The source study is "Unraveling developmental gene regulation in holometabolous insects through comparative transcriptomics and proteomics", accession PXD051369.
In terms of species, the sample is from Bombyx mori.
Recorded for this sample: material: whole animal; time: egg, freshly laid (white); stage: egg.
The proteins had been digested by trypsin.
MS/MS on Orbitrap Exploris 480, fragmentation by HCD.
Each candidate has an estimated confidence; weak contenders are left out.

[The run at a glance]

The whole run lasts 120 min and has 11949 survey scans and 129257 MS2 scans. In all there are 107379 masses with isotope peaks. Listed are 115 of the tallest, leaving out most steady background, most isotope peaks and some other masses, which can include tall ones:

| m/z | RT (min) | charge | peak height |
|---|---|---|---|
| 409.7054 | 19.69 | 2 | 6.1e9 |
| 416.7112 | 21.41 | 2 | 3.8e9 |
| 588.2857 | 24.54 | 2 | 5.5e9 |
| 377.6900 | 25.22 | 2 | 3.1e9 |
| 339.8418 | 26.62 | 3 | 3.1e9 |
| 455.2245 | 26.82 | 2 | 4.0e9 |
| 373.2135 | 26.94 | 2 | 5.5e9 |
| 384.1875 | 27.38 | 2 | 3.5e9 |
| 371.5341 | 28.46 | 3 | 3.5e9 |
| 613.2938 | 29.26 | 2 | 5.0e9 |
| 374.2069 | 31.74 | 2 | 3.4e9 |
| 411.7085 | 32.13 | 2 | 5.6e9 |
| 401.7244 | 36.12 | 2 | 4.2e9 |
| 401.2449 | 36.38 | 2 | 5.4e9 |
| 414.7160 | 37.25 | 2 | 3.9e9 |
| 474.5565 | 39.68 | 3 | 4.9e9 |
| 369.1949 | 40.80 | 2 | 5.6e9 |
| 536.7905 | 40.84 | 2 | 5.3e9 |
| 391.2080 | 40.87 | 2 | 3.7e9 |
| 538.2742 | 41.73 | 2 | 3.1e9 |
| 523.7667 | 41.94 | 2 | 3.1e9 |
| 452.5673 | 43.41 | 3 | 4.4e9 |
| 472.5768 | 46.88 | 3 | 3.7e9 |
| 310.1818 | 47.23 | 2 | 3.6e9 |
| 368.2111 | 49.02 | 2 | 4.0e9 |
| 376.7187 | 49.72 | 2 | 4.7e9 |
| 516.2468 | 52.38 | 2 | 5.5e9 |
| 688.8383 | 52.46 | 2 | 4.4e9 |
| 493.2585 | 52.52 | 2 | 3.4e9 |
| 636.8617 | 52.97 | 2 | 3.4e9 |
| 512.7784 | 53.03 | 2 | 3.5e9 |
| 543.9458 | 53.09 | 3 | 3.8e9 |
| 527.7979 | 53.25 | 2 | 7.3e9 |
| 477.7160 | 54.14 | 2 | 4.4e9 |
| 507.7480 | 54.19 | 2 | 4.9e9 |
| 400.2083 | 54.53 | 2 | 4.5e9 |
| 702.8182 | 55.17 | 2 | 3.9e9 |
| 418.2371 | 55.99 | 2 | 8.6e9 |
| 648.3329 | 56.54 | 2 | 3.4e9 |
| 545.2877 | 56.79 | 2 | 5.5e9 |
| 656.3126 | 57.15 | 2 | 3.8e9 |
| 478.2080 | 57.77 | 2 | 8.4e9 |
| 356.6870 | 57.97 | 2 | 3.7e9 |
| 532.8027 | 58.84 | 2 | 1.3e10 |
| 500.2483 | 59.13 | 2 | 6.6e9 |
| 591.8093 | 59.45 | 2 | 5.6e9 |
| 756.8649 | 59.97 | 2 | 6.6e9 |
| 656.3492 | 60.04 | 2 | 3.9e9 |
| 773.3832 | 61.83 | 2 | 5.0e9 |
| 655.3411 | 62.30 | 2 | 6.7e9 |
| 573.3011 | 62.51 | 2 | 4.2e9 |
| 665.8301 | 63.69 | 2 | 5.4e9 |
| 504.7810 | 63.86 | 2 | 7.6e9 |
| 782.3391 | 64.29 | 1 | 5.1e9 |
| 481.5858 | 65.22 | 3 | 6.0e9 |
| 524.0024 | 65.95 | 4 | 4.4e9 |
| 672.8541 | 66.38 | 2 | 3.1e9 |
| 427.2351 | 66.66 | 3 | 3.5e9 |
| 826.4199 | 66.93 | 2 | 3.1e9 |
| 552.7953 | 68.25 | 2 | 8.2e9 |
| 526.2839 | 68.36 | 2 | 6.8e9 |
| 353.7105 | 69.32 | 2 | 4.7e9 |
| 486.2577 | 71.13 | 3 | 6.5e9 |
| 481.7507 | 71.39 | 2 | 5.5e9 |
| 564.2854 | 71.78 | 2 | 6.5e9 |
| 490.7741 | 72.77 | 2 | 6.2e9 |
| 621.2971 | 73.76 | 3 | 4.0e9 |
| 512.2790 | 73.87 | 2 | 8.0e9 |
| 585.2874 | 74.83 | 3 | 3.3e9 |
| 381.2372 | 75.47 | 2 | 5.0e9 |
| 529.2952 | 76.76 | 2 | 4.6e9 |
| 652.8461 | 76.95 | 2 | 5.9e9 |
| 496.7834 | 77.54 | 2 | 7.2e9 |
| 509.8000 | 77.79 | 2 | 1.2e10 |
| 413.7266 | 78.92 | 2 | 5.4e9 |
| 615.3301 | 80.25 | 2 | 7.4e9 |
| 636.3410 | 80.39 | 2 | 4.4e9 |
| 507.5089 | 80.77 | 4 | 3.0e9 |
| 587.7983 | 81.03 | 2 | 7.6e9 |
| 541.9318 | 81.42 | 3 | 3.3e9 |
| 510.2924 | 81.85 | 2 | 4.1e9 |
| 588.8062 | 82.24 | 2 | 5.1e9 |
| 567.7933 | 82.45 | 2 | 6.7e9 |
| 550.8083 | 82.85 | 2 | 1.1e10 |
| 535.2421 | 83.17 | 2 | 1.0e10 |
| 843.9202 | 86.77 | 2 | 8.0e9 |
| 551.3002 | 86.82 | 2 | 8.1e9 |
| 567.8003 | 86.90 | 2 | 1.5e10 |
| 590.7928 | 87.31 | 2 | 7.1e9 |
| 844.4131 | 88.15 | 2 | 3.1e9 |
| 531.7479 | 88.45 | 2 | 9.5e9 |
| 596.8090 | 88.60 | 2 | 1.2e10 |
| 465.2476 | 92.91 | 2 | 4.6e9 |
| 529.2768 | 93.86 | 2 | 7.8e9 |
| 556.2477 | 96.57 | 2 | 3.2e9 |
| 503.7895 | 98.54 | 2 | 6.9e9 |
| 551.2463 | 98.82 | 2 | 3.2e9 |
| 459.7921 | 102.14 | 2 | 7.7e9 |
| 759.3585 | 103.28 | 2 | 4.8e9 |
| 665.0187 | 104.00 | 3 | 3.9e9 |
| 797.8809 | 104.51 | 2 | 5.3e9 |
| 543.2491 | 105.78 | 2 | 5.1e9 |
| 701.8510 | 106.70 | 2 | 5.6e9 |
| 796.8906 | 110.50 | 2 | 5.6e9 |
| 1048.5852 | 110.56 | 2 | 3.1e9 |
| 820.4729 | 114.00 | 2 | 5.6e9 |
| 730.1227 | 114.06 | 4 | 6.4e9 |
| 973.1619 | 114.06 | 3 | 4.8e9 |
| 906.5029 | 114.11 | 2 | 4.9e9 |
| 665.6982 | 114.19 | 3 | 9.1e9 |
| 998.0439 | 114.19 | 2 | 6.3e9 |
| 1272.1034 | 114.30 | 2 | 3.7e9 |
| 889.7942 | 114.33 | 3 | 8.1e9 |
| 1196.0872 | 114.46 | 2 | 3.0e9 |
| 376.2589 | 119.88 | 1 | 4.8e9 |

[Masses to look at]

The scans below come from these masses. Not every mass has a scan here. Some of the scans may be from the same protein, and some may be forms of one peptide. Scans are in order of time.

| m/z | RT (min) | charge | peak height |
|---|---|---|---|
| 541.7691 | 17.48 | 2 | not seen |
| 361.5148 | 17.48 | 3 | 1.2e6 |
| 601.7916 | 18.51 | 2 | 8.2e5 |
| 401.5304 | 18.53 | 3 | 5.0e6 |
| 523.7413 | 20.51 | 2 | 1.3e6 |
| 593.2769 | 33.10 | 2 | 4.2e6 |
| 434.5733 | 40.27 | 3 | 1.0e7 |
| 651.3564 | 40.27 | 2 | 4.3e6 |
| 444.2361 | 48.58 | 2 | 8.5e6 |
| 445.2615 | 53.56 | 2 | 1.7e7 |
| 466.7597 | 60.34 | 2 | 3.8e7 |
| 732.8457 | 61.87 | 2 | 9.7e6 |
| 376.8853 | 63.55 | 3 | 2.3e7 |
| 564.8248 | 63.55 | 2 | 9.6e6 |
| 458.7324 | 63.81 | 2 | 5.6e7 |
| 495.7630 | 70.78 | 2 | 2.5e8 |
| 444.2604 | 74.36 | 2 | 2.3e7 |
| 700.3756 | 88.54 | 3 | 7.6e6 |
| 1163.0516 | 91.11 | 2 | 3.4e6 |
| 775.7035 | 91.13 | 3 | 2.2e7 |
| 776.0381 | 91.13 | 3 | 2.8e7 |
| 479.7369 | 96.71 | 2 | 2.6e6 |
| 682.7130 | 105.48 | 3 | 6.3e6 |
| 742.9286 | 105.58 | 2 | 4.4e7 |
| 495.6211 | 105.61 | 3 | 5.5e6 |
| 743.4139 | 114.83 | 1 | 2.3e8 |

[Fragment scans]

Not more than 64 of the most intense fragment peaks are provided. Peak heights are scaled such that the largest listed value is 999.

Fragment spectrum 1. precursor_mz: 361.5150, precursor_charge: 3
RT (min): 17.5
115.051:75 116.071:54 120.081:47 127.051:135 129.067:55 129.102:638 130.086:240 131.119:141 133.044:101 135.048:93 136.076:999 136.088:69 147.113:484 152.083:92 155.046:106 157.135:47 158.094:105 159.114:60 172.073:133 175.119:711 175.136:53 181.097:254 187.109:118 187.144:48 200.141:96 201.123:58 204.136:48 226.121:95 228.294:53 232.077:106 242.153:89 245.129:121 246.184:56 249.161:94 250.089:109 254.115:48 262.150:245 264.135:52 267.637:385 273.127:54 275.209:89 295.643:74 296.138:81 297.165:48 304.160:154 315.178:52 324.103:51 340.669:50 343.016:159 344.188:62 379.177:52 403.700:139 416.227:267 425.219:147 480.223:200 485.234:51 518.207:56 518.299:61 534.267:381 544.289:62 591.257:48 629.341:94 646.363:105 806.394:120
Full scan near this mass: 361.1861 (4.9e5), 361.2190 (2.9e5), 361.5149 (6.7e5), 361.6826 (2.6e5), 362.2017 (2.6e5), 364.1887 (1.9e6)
Peptide: LYC[+57.0215]QENKK - 0.99
Annotation:
m/z 129.10: y1-H2O
m/z 130.09: y1-NH3
m/z 133.04: C(cam) immonium
m/z 136.08: Y immonium
m/z 147.11: y1
m/z 249.16: a2
m/z 275.21: y2
m/z 403.70: y6 2+
m/z 485.23: y7 2+
m/z 518.30: y4
m/z 629.34: y5-NH3
m/z 646.36: y5
m/z 806.39: y6

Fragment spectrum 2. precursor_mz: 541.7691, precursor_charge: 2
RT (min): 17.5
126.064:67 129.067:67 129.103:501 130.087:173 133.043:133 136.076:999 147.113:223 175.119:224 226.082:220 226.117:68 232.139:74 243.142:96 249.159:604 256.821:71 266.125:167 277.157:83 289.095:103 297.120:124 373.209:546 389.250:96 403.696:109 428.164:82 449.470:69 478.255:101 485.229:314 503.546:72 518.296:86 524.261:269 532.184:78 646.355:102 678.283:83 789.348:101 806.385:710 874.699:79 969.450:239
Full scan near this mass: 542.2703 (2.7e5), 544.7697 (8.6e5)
Same neutral mass as scan 1, at another charge and at about the same time. Recurring here: that scan's y1, y4, y5, y6, y6 2+ and y7 2+.
Peptide: LYC[+57.0215]QENKK - 0.99
Annotation:
m/z 129.10: y1-H2O
m/z 130.09: y1-NH3
m/z 133.04: C(cam) immonium
m/z 136.08: Y immonium
m/z 147.11: y1
m/z 249.16: a2
m/z 277.16: b2
m/z 289.10: internal C[+57.0215]Q
m/z 389.25: y3
m/z 403.70: y6 2+
m/z 485.23: y7 2+
m/z 518.30: y4
m/z 532.18: internal C[+57.0215]QEN
m/z 646.36: y5
m/z 806.39: y6
m/z 969.45: y7

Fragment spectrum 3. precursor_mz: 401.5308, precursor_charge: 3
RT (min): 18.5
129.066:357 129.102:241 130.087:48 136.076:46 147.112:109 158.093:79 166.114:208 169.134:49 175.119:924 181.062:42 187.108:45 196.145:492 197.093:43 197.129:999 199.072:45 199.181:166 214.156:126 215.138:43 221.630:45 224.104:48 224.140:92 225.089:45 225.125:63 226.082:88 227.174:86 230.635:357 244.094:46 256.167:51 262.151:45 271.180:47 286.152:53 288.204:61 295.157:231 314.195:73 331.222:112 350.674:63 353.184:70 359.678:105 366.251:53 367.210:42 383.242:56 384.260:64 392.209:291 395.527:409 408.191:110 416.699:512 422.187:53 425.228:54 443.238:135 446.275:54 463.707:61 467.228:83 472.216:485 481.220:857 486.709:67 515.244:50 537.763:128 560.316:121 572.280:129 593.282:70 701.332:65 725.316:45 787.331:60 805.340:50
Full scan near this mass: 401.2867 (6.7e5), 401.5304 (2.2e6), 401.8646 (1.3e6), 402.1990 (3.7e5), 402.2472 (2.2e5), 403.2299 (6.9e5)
Peptide: QIENEEERR - 0.99
Annotation:
m/z 158.09: y1-NH3
m/z 166.11: y2 2+
m/z 175.12: y1
m/z 214.16: a2
m/z 221.63: y3-H2O 2+
m/z 224.14: b2-H2O
m/z 225.13: b2-NH3
m/z 226.08: internal EN-H2O
m/z 230.64: y3 2+
m/z 244.09: internal EN
m/z 286.15: y4-H2O 2+
m/z 295.16: y4 2+
m/z 314.20: y2-NH3
m/z 331.22: y2
m/z 350.67: y5-H2O 2+
m/z 353.18: b3-H2O
m/z 359.68: y5 2+
m/z 395.53: p-H2O 3+
m/z 416.70: y6 2+
m/z 443.24: y3-NH3
m/z 467.23: b4-H2O
m/z 472.22: y7-H2O 2+
m/z 481.22: y7 2+
m/z 537.76: y8 2+
m/z 572.28: y4-NH3
m/z 725.32: b6-H2O

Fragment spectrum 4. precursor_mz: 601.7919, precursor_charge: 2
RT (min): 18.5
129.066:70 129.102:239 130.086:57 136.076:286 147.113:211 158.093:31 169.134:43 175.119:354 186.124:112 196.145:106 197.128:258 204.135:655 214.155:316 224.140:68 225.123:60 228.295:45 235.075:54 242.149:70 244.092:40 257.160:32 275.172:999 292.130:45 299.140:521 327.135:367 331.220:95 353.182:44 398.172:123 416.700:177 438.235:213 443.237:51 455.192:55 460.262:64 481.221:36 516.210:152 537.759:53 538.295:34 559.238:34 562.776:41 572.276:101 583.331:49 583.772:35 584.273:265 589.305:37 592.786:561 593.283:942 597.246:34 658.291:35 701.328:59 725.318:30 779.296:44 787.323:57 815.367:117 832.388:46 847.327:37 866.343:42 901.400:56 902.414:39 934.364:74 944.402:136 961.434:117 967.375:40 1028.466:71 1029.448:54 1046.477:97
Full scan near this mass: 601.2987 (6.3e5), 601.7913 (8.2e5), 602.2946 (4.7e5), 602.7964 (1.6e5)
The same neutral mass as scan 3, in a different charge state and at about the same time. The peaks in common include that scan's y1, y2, y6 2+, y7 2+ and y8 2+.
Peptide: QIENEEERR - 0.99
Annotation:
m/z 158.09: y1-NH3
m/z 175.12: y1
m/z 214.16: a2
m/z 224.14: b2-H2O
m/z 225.12: b2-NH3
m/z 242.15: b2
m/z 331.22: y2
m/z 353.18: b3-H2O
m/z 416.70: y6 2+
m/z 443.24: y3-NH3
m/z 460.26: y3
m/z 481.22: y7 2+
m/z 537.76: y8 2+
m/z 572.28: y4-NH3
m/z 589.31: y4
m/z 592.79: p-H2O 2+
m/z 593.28: p-NH3 2+
m/z 597.25: b5-NH3
m/z 701.33: y5-NH3
m/z 815.37: y6-NH3
m/z 832.39: y6
m/z 944.40: y7-NH3
m/z 961.43: y7
m/z 1028.47: b8

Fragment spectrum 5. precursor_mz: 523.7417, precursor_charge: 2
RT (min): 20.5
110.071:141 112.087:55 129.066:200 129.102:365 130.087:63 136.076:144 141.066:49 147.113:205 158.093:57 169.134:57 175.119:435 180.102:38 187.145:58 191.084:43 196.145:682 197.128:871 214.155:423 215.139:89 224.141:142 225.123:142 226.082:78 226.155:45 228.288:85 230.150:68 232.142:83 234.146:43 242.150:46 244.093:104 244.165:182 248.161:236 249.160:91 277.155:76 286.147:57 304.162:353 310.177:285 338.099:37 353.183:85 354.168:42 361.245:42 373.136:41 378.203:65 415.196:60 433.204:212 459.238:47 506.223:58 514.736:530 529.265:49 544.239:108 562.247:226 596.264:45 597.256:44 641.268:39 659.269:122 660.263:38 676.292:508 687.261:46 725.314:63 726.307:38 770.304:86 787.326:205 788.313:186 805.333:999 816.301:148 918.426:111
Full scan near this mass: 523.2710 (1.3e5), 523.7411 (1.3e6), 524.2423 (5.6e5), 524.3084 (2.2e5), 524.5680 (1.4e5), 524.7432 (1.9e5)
Compared with scan 4, this peptide measures about 156.10 Da lighter. Recurring here: that scan's b2 and y1. Moved by the same mass: scan 4's y3 to 304.16 (y2 here), y4 to 433.20 (y3 here), y6 to 676.29 (y5 here), y7 to 805.33 (y6 here).
Peptide: QIENEEER - 0.99
Annotation:
m/z 112.09: R-NH3 immonium
m/z 158.09: y1-NH3
m/z 175.12: y1
m/z 214.16: a2
m/z 224.14: b2-H2O
m/z 225.12: b2-NH3
m/z 226.08: internal EN-H2O
m/z 242.15: b2
m/z 244.09: internal EN
m/z 304.16: y2
m/z 353.18: b3-H2O
m/z 354.17: b3-NH3
m/z 373.14: internal ENE
m/z 415.20: y3-H2O
m/z 433.20: y3
m/z 514.74: p-H2O 2+
m/z 544.24: y4-H2O
m/z 562.25: y4
m/z 596.26: b5-H2O
m/z 597.26: b5-NH3
m/z 659.27: y5-NH3
m/z 676.29: y5
m/z 725.31: b6-H2O
m/z 787.33: y6-H2O
m/z 788.31: y6-NH3
m/z 805.33: y6
m/z 918.43: y7

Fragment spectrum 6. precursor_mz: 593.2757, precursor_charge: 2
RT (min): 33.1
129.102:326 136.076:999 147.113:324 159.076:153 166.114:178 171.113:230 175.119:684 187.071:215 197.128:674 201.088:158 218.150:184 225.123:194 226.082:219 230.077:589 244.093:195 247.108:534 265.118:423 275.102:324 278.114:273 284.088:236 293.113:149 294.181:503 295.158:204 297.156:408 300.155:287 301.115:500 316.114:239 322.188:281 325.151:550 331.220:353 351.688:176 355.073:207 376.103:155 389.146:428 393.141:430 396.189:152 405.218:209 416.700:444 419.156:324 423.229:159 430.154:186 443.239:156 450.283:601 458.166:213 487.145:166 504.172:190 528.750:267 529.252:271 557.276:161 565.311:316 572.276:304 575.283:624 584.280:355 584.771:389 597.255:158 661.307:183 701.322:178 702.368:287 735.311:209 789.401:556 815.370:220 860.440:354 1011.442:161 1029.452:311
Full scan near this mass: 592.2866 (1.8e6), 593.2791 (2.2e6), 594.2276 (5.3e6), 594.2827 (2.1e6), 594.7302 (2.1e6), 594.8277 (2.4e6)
Relative to scan 4, the neutral mass is about 17.03 Da lighter. The peaks in common include that scan's y1, y2 and y6 2+. Shifted by that mass: scan 4's b2 to 225.12, b8 to 1011.44.
Peptide: [-17.0265]-QIENEEERR - 0.90
Annotation:
m/z 175.12: y1
m/z 197.13: a2
m/z 225.12: b2
m/z 295.16: y4 2+
m/z 331.22: y2
m/z 416.70: y6 2+
m/z 443.24: y3-NH3
m/z 529.25: y8-NH3 2+
m/z 572.28: y4-NH3
m/z 584.28: p-H2O 2+
m/z 584.77: p-NH3 2+
m/z 597.26: b5
m/z 701.32: y5-NH3
m/z 815.37: y6-NH3
m/z 1011.44: b8

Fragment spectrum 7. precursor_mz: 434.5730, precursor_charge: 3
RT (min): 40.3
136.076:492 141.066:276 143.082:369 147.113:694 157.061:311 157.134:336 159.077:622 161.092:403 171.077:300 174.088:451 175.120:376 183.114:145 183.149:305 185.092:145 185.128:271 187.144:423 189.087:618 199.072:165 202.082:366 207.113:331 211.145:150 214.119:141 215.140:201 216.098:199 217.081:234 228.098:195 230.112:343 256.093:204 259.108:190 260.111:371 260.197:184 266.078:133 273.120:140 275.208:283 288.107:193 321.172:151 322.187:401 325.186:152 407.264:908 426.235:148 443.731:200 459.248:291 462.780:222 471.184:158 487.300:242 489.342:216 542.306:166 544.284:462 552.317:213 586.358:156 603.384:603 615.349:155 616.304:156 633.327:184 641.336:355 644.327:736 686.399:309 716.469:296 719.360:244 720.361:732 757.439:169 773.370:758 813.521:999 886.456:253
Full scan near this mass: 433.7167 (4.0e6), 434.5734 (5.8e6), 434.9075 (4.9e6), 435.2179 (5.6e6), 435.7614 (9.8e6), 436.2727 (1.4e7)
Peptide: NSASEPLNTLKK - 0.99
Annotation:
m/z 147.11: y1
m/z 174.09: a2
m/z 202.08: b2
m/z 256.09: b3-NH3
m/z 273.12: b3
m/z 275.21: y2
m/z 325.19: internal PLN
m/z 407.26: y7 2+
m/z 426.24: internal PLNT
m/z 462.78: y8-H2O 2+
m/z 471.18: b5-H2O
m/z 489.34: y4
m/z 542.31: y10-NH3 2+
m/z 586.36: y5-NH3
m/z 603.38: y5
m/z 716.47: y6
m/z 813.52: y7

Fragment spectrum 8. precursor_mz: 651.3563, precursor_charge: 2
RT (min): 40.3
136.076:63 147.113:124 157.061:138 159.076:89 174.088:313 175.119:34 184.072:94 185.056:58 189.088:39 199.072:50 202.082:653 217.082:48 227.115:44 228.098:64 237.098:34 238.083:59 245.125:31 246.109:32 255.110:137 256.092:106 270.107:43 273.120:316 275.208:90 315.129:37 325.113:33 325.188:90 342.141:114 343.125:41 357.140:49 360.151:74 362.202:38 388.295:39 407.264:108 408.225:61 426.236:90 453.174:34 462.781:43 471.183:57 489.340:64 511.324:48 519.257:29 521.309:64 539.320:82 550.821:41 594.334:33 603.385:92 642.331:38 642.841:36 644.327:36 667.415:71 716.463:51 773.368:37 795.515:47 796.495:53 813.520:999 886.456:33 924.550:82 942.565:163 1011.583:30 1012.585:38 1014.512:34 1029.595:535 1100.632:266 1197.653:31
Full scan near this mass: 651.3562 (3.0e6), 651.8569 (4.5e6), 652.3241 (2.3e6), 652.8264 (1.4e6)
The same neutral mass as scan 7, in a different charge state and at about the same time. Shared peaks include that scan's b3, y1, y2, y4, y5, y6, y7 and y7 2+.
Peptide: NSASEPLNTLKK - 0.99
Annotation:
m/z 147.11: y1
m/z 159.08: internal SA
m/z 174.09: a2
m/z 184.07: b2-H2O
m/z 185.06: b2-NH3
m/z 189.09: internal SE-CO
m/z 199.07: internal SE-H2O
m/z 202.08: b2
m/z 217.08: internal SE
m/z 228.10: internal SAS-H2O
m/z 245.13: a3
m/z 246.11: internal SAS
m/z 255.11: b3-H2O
m/z 256.09: b3-NH3
m/z 273.12: b3
m/z 275.21: y2
m/z 325.19: internal PLN
m/z 342.14: b4-H2O
m/z 343.13: b4-NH3
m/z 360.15: b4
m/z 388.30: y3
m/z 407.26: y7 2+
m/z 426.24: internal PLNT
m/z 462.78: y8-H2O 2+
m/z 471.18: b5-H2O
m/z 489.34: y4
m/z 539.32: internal PLNTL
m/z 550.82: y10 2+
m/z 594.33: y11 2+
m/z 603.39: y5
m/z 642.84: p-NH3 2+
m/z 667.42: internal PLNTLK
m/z 716.46: y6
m/z 795.52: y7-H2O
m/z 796.50: y7-NH3
m/z 813.52: y7
m/z 924.55: y8-H2O
m/z 942.57: y8
m/z 1011.58: y9-H2O
m/z 1012.59: y9-H2O isotope
m/z 1029.60: y9
m/z 1100.63: y10

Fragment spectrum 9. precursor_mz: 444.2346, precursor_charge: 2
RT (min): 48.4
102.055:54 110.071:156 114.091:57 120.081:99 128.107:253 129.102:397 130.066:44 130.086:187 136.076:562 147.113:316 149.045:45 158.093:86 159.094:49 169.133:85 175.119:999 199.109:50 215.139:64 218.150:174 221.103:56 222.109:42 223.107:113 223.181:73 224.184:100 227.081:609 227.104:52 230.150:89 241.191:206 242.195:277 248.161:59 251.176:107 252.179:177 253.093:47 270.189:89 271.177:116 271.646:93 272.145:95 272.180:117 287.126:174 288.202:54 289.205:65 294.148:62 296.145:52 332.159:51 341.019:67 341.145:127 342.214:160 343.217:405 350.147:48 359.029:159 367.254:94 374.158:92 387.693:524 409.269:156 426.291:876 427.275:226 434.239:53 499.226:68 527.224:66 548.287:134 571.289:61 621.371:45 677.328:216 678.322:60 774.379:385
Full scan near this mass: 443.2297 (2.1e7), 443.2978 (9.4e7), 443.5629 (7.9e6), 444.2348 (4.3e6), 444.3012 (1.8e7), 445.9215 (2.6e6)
Peptide: IPENWTK - 0.98
Annotation:
m/z 102.06: E immonium
m/z 129.10: y1-H2O
m/z 130.09: y1-NH3
m/z 147.11: y1
m/z 159.09: W immonium
m/z 230.15: y2-H2O
m/z 248.16: y2
m/z 387.69: y6 2+
m/z 434.24: y3
m/z 548.29: y4
m/z 677.33: y5
m/z 774.38: y6

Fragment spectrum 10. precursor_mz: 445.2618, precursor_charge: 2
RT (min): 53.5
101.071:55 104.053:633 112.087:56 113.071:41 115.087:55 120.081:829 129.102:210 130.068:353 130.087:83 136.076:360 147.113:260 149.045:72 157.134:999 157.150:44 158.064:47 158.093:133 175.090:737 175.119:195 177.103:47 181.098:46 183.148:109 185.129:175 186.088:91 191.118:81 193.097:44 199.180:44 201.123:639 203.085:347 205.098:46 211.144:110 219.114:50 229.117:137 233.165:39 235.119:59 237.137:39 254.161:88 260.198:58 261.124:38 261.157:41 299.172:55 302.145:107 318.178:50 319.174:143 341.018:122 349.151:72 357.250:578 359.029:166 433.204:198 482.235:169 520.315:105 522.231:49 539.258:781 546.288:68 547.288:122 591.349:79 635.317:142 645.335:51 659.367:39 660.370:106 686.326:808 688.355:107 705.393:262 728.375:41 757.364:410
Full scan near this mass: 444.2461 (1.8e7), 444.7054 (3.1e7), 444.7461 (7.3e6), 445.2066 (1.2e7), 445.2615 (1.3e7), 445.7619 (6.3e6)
Peptide: AINAYPIK - 0.99
Annotation:
m/z 129.10: y1-H2O
m/z 130.09: y1-NH3
m/z 136.08: Y immonium
m/z 147.11: y1
m/z 157.13: a2
m/z 185.13: b2
m/z 260.20: y2
m/z 299.17: b3
m/z 349.15: internal NAY
m/z 357.25: y3
m/z 520.32: y4
m/z 591.35: y5
m/z 705.39: y6
Likely also present: MAFGYSGR (2+), giving y1 175.12, b2 203.09, y3 319.17, y4 482.24, y5 539.26, y6 686.33, y7 757.36

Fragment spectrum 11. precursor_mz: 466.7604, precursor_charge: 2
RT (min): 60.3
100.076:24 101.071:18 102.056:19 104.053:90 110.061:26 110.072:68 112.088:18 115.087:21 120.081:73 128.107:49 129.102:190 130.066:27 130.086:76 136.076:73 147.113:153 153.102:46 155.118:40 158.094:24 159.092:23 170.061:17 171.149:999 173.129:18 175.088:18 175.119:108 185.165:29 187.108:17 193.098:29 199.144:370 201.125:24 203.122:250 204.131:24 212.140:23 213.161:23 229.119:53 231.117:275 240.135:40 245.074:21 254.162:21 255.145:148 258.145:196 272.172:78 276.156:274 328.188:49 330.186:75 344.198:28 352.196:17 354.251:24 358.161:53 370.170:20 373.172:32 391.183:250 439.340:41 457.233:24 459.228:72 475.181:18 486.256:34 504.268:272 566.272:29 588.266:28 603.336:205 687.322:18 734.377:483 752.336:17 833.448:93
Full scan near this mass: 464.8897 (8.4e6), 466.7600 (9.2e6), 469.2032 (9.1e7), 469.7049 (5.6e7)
Peptide: VVMVIDEK - 0.99
Annotation:
m/z 102.06: E immonium
m/z 104.05: M immonium
m/z 129.10: y1-H2O
m/z 130.09: y1-NH3
m/z 147.11: y1
m/z 171.15: a2
m/z 185.17: internal VI-CO
m/z 199.14: b2
m/z 201.13: internal ID-CO
m/z 203.12: internal VM-CO
m/z 213.16: internal VI
m/z 229.12: internal ID
m/z 231.12: internal VM
m/z 258.15: y2-H2O
m/z 276.16: y2
m/z 328.19: internal VID
m/z 330.19: b3
m/z 344.20: internal MVI
m/z 358.16: internal IDE
m/z 373.17: y3-H2O
m/z 391.18: y3
m/z 457.23: internal VIDE
m/z 459.23: internal MVID
m/z 486.26: y4-H2O
m/z 504.27: y4
m/z 603.34: y5
m/z 734.38: y6
m/z 833.45: y7

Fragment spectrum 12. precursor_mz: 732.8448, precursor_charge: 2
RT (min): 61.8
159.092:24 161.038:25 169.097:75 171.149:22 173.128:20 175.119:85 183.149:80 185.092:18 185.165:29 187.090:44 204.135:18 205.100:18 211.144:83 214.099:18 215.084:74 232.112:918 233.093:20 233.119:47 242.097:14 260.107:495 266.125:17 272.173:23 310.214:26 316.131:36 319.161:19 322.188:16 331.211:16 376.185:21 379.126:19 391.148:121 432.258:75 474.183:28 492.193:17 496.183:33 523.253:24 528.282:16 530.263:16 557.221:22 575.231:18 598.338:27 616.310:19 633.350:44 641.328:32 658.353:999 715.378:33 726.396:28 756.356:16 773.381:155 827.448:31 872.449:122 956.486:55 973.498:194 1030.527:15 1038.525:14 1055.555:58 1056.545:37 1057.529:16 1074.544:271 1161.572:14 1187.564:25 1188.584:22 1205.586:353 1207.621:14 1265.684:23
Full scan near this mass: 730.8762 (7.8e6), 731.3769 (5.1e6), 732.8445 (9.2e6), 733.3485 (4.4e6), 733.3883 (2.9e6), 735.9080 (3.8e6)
Peptide: C[+57.0215]VMTTVDPETGVR - 0.99
Annotation:
m/z 175.12: y1
m/z 232.11: a2
m/z 242.10: b2-H2O
m/z 260.11: b2
m/z 331.21: y3
m/z 391.15: b3
m/z 432.26: y4
m/z 474.18: b4-H2O
m/z 492.19: b4
m/z 575.23: b5-H2O
m/z 641.33: y6-NH3
m/z 658.35: y6
m/z 756.36: y7-NH3
m/z 773.38: y7
m/z 872.45: y8
m/z 973.50: y9
m/z 1074.54: y10
m/z 1205.59: y11

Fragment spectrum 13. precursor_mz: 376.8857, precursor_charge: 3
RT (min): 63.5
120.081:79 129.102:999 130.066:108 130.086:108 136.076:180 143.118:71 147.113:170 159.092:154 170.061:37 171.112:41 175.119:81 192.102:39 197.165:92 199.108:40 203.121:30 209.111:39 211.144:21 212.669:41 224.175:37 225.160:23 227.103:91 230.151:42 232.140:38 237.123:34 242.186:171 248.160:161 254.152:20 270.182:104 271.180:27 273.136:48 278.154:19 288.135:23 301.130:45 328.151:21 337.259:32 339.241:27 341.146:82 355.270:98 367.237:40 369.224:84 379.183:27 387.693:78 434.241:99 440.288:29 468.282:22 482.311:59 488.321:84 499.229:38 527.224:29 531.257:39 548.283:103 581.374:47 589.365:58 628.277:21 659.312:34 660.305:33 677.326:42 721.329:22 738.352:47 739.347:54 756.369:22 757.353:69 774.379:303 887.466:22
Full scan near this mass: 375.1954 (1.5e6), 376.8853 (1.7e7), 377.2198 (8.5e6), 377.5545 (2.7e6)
Relative to scan 9, this peptide measures about 241.18 Da heavier. The peaks in common include scan 9's y1, y2, y3, y4, y5, y6 and y6 2+.
Peptide: IKIPENWTK - 0.99
Annotation:
m/z 129.10: y1-H2O
m/z 130.09: y1-NH3
m/z 147.11: y1
m/z 159.09: W immonium
m/z 209.11: y3-NH3 2+
m/z 224.18: b2-H2O
m/z 225.16: b2-NH3
m/z 230.15: y2-H2O
m/z 242.19: b2
m/z 248.16: y2
m/z 337.26: b3-H2O
m/z 339.24: internal KIP
m/z 341.15: internal PEN
m/z 355.27: b3
m/z 379.18: y6-NH3 2+
m/z 387.69: y6 2+
m/z 434.24: y3
m/z 468.28: internal KIPE
m/z 527.22: internal PENW
m/z 531.26: y4-NH3
m/z 548.28: y4
m/z 628.28: internal PENWT
m/z 659.31: y5-H2O
m/z 660.31: y5-NH3
m/z 677.33: y5
m/z 756.37: y6-H2O
m/z 757.35: y6-NH3
m/z 774.38: y6
m/z 887.47: y7

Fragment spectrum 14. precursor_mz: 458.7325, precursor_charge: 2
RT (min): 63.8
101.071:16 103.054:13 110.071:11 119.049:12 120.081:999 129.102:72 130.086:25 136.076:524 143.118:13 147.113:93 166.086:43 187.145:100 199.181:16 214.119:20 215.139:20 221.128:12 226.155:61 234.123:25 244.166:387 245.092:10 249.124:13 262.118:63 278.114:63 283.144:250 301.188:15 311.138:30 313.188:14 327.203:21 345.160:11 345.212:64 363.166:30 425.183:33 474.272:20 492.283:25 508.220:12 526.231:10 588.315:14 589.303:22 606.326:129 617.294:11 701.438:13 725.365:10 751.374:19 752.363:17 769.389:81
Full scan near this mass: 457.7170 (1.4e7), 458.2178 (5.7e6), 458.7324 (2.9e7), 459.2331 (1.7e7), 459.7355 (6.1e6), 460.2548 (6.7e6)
Peptide: FYNFTPK - 0.99
Annotation:
m/z 120.08: F immonium
m/z 129.10: y1-H2O
m/z 130.09: y1-NH3
m/z 136.08: Y immonium
m/z 147.11: y1
m/z 221.13: internal FT-CO
m/z 226.16: y2-H2O
m/z 234.12: internal NF-CO
m/z 244.17: y2
m/z 249.12: internal FT
m/z 262.12: internal NF
m/z 278.11: internal YN
m/z 283.14: a2
m/z 311.14: b2
m/z 327.20: y3-H2O
m/z 345.21: y3
m/z 363.17: internal NFT
m/z 425.18: b3
m/z 474.27: y4-H2O
m/z 492.28: y4
m/z 526.23: internal YNFT
m/z 588.32: y5-H2O
m/z 589.30: y5-NH3
m/z 606.33: y5
m/z 751.37: y6-H2O
m/z 752.36: y6-NH3
m/z 769.39: y6

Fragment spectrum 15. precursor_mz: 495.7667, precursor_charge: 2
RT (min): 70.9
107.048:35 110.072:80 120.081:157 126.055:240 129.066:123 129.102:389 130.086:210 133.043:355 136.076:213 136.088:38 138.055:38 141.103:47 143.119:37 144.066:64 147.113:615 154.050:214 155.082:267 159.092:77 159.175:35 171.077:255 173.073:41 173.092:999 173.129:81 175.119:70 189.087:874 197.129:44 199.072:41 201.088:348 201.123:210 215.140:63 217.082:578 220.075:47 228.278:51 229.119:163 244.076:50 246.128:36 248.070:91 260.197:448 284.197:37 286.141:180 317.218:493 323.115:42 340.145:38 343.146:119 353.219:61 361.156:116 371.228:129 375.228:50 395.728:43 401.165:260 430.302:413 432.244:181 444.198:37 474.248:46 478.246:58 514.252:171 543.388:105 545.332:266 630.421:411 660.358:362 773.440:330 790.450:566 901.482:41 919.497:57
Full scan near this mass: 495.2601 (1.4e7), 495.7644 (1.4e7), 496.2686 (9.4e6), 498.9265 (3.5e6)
Peptide: AEC[+57.0215]SILGLK - 0.99
Annotation:
m/z 129.10: y1-H2O
m/z 130.09: y1-NH3
m/z 133.04: C(cam) immonium
m/z 147.11: y1
m/z 173.09: a2
m/z 201.09: b2
m/z 260.20: y2
m/z 284.20: internal ILG
m/z 317.22: y3
m/z 343.15: internal C[+57.0215]SI-H2O
m/z 361.16: internal C[+57.0215]SI
m/z 371.23: internal SILG
m/z 395.73: y7 2+
m/z 430.30: y4
m/z 543.39: y5
m/z 630.42: y6
m/z 790.45: y7
m/z 901.48: y8-H2O
m/z 919.50: y8

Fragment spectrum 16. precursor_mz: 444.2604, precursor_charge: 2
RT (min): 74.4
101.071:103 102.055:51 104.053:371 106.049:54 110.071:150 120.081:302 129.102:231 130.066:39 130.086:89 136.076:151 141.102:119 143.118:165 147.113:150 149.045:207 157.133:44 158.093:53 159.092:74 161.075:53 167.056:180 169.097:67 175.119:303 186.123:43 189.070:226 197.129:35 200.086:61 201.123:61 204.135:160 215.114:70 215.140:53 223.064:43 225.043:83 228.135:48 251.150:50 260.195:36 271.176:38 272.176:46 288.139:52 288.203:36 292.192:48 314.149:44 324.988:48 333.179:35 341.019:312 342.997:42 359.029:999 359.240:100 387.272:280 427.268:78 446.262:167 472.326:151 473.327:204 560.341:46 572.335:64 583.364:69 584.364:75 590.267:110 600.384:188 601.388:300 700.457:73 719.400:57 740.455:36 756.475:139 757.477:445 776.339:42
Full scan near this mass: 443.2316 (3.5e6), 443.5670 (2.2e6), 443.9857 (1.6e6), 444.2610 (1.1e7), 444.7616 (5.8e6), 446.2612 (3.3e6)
Peptide: MGVQLALR - 0.99
Annotation:
m/z 101.07: Q immonium
m/z 104.05: M immonium
m/z 158.09: y1-NH3
m/z 161.08: a2
m/z 175.12: y1
m/z 189.07: b2
m/z 271.18: y2-NH3
m/z 288.14: b3
m/z 288.20: y2
m/z 359.24: y3
m/z 472.33: y4
m/z 600.38: y5
m/z 756.48: y7

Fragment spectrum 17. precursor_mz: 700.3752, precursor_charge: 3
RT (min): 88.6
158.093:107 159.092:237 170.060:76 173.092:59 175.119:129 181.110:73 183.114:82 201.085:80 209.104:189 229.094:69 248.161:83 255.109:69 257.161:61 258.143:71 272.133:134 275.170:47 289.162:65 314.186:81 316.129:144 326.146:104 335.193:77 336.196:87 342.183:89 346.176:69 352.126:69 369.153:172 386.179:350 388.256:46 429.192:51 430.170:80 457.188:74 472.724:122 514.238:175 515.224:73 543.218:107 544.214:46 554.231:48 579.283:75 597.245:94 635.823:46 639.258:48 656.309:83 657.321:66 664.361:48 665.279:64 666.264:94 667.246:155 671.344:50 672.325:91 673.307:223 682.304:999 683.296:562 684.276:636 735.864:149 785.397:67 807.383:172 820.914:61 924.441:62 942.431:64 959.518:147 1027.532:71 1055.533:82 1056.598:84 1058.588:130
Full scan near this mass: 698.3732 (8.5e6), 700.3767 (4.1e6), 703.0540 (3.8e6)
Peptide: HAQMEPLHVNLAEVAALQK - 0.99
Annotation:
m/z 181.11: a2
m/z 209.10: b2
m/z 257.16: y2-H2O
m/z 258.14: y2-NH3
m/z 275.17: y2
m/z 388.26: y3
m/z 472.72: b8 2+
m/z 579.28: b10 2+
m/z 597.25: b5
m/z 635.82: b11 2+
m/z 671.34: b12 2+
m/z 735.86: b13 2+
m/z 785.40: b14 2+
m/z 807.38: b7
m/z 820.91: b15 2+
m/z 1056.60: y10

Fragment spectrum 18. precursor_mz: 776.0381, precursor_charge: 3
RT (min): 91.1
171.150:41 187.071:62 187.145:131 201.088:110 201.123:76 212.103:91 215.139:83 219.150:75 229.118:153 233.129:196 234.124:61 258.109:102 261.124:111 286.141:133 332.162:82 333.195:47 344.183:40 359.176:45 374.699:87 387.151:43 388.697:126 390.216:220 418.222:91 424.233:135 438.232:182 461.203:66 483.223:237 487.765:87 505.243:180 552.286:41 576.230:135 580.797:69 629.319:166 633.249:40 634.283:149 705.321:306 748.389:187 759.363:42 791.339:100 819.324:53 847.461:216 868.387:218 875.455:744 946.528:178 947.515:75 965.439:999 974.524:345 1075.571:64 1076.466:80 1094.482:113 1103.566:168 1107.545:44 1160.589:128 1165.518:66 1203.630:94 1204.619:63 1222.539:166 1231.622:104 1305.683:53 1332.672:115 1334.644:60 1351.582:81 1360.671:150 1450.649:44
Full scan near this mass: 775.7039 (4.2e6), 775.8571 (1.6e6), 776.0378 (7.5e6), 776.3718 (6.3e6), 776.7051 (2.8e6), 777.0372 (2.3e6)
Peptide: NFRPNFVVEGAEPYAEDGWK isolated at M+1 - 0.99
Annotation:
m/z 187.07: internal EG
m/z 201.09: internal AE
m/z 201.12: internal VE-CO
m/z 212.10: internal PN
m/z 229.12: internal VE
m/z 233.13: internal PY-CO
m/z 234.12: a2
m/z 258.11: internal EGA
m/z 261.12: internal PY
m/z 286.14: internal VEG
m/z 332.16: internal PYA
m/z 333.20: y2
m/z 387.15: internal EGAE
m/z 388.70: b6 2+
m/z 390.22: y3
m/z 418.22: b3
m/z 438.23: b7 2+
m/z 461.20: internal AEPY
m/z 483.22: y8 2+
m/z 487.77: b8 2+
m/z 505.24: y4
m/z 552.29: b9 2+
m/z 576.23: internal PYAED
m/z 580.80: b10 2+
m/z 629.32: b5
m/z 633.25: internal PYAEDG
m/z 634.28: y5
m/z 705.32: y6
m/z 759.36: b6-NH3
m/z 847.46: a7
m/z 868.39: y7
m/z 875.46: b7
m/z 946.53: a8
m/z 965.44: y8
m/z 974.52: b8
m/z 1075.57: a9
m/z 1076.47: y9-H2O
m/z 1094.48: y9
m/z 1103.57: b9
m/z 1160.59: b10
m/z 1165.52: y10
m/z 1203.63: a11
m/z 1222.54: y11
m/z 1231.62: b11
m/z 1332.67: a12
m/z 1351.58: y12
m/z 1360.67: b12
m/z 1450.65: y13

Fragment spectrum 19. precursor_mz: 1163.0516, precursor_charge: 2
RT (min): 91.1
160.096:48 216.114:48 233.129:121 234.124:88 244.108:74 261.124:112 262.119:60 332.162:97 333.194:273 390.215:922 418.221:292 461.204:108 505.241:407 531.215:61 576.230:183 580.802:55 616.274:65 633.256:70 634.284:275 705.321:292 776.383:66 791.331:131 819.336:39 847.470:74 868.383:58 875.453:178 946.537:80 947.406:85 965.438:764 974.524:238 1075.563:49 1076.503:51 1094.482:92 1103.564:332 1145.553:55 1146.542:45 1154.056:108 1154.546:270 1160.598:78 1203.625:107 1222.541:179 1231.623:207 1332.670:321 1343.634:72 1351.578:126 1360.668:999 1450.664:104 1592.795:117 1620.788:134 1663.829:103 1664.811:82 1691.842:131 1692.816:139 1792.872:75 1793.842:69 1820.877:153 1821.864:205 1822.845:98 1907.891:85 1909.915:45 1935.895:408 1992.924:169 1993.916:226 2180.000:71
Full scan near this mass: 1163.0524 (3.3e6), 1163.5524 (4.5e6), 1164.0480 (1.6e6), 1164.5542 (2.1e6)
Peptide: NFRPNFVVEGAEPYAEDGWK - 0.99
Annotation:
m/z 233.13: internal PY-CO
m/z 234.12: a2
m/z 244.11: b2-H2O
m/z 261.12: internal PY
m/z 262.12: b2
m/z 332.16: internal PYA
m/z 333.19: y2
m/z 390.22: y3
m/z 418.22: b3
m/z 461.20: internal AEPY
m/z 505.24: y4
m/z 576.23: internal PYAED
m/z 580.80: b10 2+
m/z 616.27: y5-H2O
m/z 633.26: internal PYAEDG
m/z 634.28: y5
m/z 705.32: y6
m/z 776.38: b6
m/z 868.38: y7
m/z 875.45: b7
m/z 965.44: y8
m/z 974.52: b8
m/z 1094.48: y9
m/z 1103.56: b9
m/z 1154.06: p-H2O 2+
m/z 1154.55: p-NH3 2+
m/z 1160.60: b10
m/z 1203.63: a11
m/z 1222.54: y11
m/z 1231.62: b11
m/z 1332.67: a12
m/z 1343.63: b12-NH3
m/z 1351.58: y12
m/z 1360.67: b12
m/z 1450.66: y13
m/z 1592.80: a14
m/z 1620.79: b14
m/z 1663.83: a15
m/z 1691.84: b15
m/z 1792.87: a16
m/z 1820.88: b16
m/z 1907.89: y17
m/z 1935.90: b17
m/z 1992.92: b18
m/z 1993.92: b18 isotope

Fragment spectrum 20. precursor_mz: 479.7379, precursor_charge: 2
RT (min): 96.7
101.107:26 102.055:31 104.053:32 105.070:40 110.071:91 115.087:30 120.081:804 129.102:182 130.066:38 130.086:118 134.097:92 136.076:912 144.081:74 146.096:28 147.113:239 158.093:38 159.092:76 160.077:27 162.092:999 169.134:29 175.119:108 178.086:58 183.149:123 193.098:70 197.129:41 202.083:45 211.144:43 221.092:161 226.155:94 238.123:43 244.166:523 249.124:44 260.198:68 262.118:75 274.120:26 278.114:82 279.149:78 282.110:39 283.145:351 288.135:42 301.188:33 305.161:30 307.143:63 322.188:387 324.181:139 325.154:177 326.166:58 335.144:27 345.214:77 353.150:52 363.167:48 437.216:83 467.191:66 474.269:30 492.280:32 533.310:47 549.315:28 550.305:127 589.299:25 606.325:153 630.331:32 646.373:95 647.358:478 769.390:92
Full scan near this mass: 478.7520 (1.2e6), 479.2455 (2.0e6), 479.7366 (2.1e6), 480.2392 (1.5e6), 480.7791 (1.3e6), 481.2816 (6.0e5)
Compared with scan 14, the neutral mass is about 42.01 Da heavier. The peaks in common include scan 14's y1, y2, y3, y4, y5 and y6. Moved by the same mass: that scan's b2 to 353.15, b3 to 467.19.
Peptide: [+42.0106]-FYNFTPK - 0.90
Annotation:
m/z 101.11: K immonium
m/z 120.08: F immonium
m/z 129.10: y1-H2O
m/z 130.09: y1-NH3
m/z 136.08: Y immonium
m/z 147.11: y1
m/z 162.09: a1
m/z 226.16: y2-H2O
m/z 244.17: y2
m/z 249.12: internal FT
m/z 262.12: internal NF
m/z 278.11: internal YN
m/z 325.15: a2
m/z 345.21: y3
m/z 353.15: b2
m/z 363.17: internal NFT
m/z 467.19: b3
m/z 474.27: y4-H2O
m/z 492.28: y4
m/z 589.30: y5-NH3
m/z 606.33: y5
m/z 769.39: y6

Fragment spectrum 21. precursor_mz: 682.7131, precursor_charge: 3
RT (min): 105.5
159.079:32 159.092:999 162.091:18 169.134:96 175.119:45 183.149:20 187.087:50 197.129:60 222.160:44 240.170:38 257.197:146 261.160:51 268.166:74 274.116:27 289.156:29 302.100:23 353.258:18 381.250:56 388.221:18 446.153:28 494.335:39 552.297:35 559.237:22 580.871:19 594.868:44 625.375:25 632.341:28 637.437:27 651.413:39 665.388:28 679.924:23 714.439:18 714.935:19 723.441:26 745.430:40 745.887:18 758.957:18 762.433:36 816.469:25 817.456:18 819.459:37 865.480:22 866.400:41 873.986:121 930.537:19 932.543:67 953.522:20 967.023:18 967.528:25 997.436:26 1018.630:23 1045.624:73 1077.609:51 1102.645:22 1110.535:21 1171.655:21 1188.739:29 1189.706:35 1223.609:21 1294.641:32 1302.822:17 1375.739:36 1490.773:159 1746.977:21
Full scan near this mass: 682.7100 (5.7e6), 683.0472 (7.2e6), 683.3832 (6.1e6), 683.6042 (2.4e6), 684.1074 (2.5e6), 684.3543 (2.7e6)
Peptide: no peptide assigned

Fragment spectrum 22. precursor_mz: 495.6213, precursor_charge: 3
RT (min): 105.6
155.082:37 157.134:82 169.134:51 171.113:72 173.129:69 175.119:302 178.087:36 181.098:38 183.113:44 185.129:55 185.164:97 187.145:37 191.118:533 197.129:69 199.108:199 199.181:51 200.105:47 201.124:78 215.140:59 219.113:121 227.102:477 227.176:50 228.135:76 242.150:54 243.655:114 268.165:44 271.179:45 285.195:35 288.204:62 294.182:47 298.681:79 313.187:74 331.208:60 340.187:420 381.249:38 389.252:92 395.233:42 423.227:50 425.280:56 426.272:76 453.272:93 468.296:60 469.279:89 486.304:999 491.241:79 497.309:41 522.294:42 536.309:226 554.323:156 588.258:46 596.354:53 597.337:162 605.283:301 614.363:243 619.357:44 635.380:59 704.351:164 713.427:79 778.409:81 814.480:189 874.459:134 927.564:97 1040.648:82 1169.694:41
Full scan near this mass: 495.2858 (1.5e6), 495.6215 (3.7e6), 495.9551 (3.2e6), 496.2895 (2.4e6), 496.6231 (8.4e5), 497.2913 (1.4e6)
Peptide: AFPELLTVQPTIR - 0.99
Annotation:
m/z 171.11: internal PT-CO
m/z 173.13: internal TV-CO
m/z 175.12: y1
m/z 181.10: internal PT-H2O
m/z 183.11: internal TV-H2O
m/z 187.15: internal LT-CO
m/z 191.12: a2
m/z 197.13: internal LT-H2O
m/z 199.11: internal PT
m/z 199.18: internal LL-CO
m/z 201.12: internal TV
m/z 215.14: internal LT
m/z 219.11: b2
m/z 227.10: internal PE
m/z 227.18: internal LL
m/z 228.14: internal VQ
m/z 243.66: y4 2+
m/z 271.18: y2-NH3
m/z 288.20: y2
m/z 298.68: y5-H2O 2+
m/z 340.19: internal PEL
m/z 389.25: y3
m/z 453.27: internal PELL
m/z 468.30: y4-H2O
m/z 469.28: y4-NH3
m/z 486.30: y4
m/z 554.32: internal PELLT
m/z 596.35: y5-H2O
m/z 597.34: y5-NH3
m/z 614.36: y5
m/z 713.43: y6
m/z 814.48: y7
m/z 927.56: y8
m/z 1040.65: y9
m/z 1169.69: y10

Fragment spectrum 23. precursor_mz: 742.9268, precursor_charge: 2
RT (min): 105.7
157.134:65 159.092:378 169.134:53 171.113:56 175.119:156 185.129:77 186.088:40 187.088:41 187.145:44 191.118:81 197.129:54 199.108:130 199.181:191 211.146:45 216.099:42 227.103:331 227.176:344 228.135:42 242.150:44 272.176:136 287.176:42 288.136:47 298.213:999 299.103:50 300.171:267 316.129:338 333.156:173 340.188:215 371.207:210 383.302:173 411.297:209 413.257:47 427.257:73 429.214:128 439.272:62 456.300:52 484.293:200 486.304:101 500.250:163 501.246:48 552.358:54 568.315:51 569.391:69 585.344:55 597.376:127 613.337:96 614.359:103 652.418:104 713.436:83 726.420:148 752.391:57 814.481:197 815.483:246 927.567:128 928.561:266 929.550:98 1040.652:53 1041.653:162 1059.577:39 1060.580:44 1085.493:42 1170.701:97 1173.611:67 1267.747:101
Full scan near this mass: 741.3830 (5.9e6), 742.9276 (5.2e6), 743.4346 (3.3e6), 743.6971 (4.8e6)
Same neutral mass as scan 22, in a different charge state and at about the same time. Shared peaks include that scan's y1, y4, y5, y6, y7, y8 and y9.
Peptide: AFPELLTVQPTIR - 0.90
Annotation:
m/z 175.12: y1
m/z 191.12: a2
m/z 486.30: y4
m/z 585.34: y10 2+
m/z 614.36: y5
m/z 713.44: y6
m/z 814.48: y7
m/z 927.57: y8
m/z 1040.65: y9

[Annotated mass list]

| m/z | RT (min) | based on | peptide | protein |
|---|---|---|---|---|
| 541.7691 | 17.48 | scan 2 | LYC[+57.0215]QENKK | MOSC domain-containing protein (A0A8R2RB64) |
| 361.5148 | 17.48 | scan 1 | LYC[+57.0215]QENKK | MOSC domain-containing protein (A0A8R2RB64) |
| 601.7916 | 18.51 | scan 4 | QIENEEERR | MOSC domain-containing protein (A0A8R2RB64) |
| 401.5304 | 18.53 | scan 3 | QIENEEERR | MOSC domain-containing protein (A0A8R2RB64) |
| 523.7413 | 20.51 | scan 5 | QIENEEER | MOSC domain-containing protein (A0A8R2RB64) |
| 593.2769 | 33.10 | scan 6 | [-17.0265]-QIENEEERR | MOSC domain-containing protein (A0A8R2RB64) |
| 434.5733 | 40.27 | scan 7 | NSASEPLNTLKK | MOSC domain-containing protein (A0A8R2RB64) |
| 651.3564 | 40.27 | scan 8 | NSASEPLNTLKK | MOSC domain-containing protein (A0A8R2RB64) |
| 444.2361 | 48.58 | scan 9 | IPENWTK | MOSC domain-containing protein (A0A8R2RB64) |
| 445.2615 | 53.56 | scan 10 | AINAYPIK | MOSC domain-containing protein (A0A8R2RB64) |
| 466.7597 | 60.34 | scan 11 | VVMVIDEK | MOSC domain-containing protein (A0A8R2RB64) |
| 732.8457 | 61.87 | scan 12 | C[+57.0215]VMTTVDPETGVR | MOSC domain-containing protein (A0A8R2RB64) |
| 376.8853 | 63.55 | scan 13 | IKIPENWTK | MOSC domain-containing protein (A0A8R2RB64) |
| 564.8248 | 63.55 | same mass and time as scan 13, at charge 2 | IKIPENWTK | MOSC domain-containing protein (A0A8R2RB64) |
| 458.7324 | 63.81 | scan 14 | FYNFTPK | MOSC domain-containing protein (A0A8R2RB64) |
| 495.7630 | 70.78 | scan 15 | AEC[+57.0215]SILGLK | MOSC domain-containing protein (A0A8R2RB64) |
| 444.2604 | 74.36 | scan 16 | MGVQLALR | MOSC domain-containing protein (A0A8R2RB64) |
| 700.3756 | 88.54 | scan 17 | HAQMEPLHVNLAEVAALQK | MOSC domain-containing protein (A0A8R2RB64) |
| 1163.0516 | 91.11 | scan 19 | NFRPNFVVEGAEPYAEDGWK | MOSC domain-containing protein (A0A8R2RB64) |
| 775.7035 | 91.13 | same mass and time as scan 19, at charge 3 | NFRPNFVVEGAEPYAEDGWK | MOSC domain-containing protein (A0A8R2RB64) |
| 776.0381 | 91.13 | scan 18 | NFRPNFVVEGAEPYAEDGWK isolated at M+1 | MOSC domain-containing protein (A0A8R2RB64) |
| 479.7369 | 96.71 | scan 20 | [+42.0106]-FYNFTPK | MOSC domain-containing protein (A0A8R2RB64) |
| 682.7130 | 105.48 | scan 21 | not assigned | - |
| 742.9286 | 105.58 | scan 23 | AFPELLTVQPTIR | MOSC domain-containing protein (A0A8R2RB64) |
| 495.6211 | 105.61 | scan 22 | AFPELLTVQPTIR | MOSC domain-containing protein (A0A8R2RB64) |
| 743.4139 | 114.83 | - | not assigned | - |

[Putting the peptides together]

- Scans 1, 2, 3, 4, 5, 6, 7, 8, 9, 10, 11, 12, 13, 14, 15, 16, 17, 18, 19, 20, 22 and 23: 15 peptides of MOSC domain-containing protein (692954, A0A8R2RB64). These scans cover residues 30-46, 52-59, 69-77, 85-92, 100-112, 120-138, 193-199, 235-254, 272-296, 299-307 and 315-322 of its 338 residues.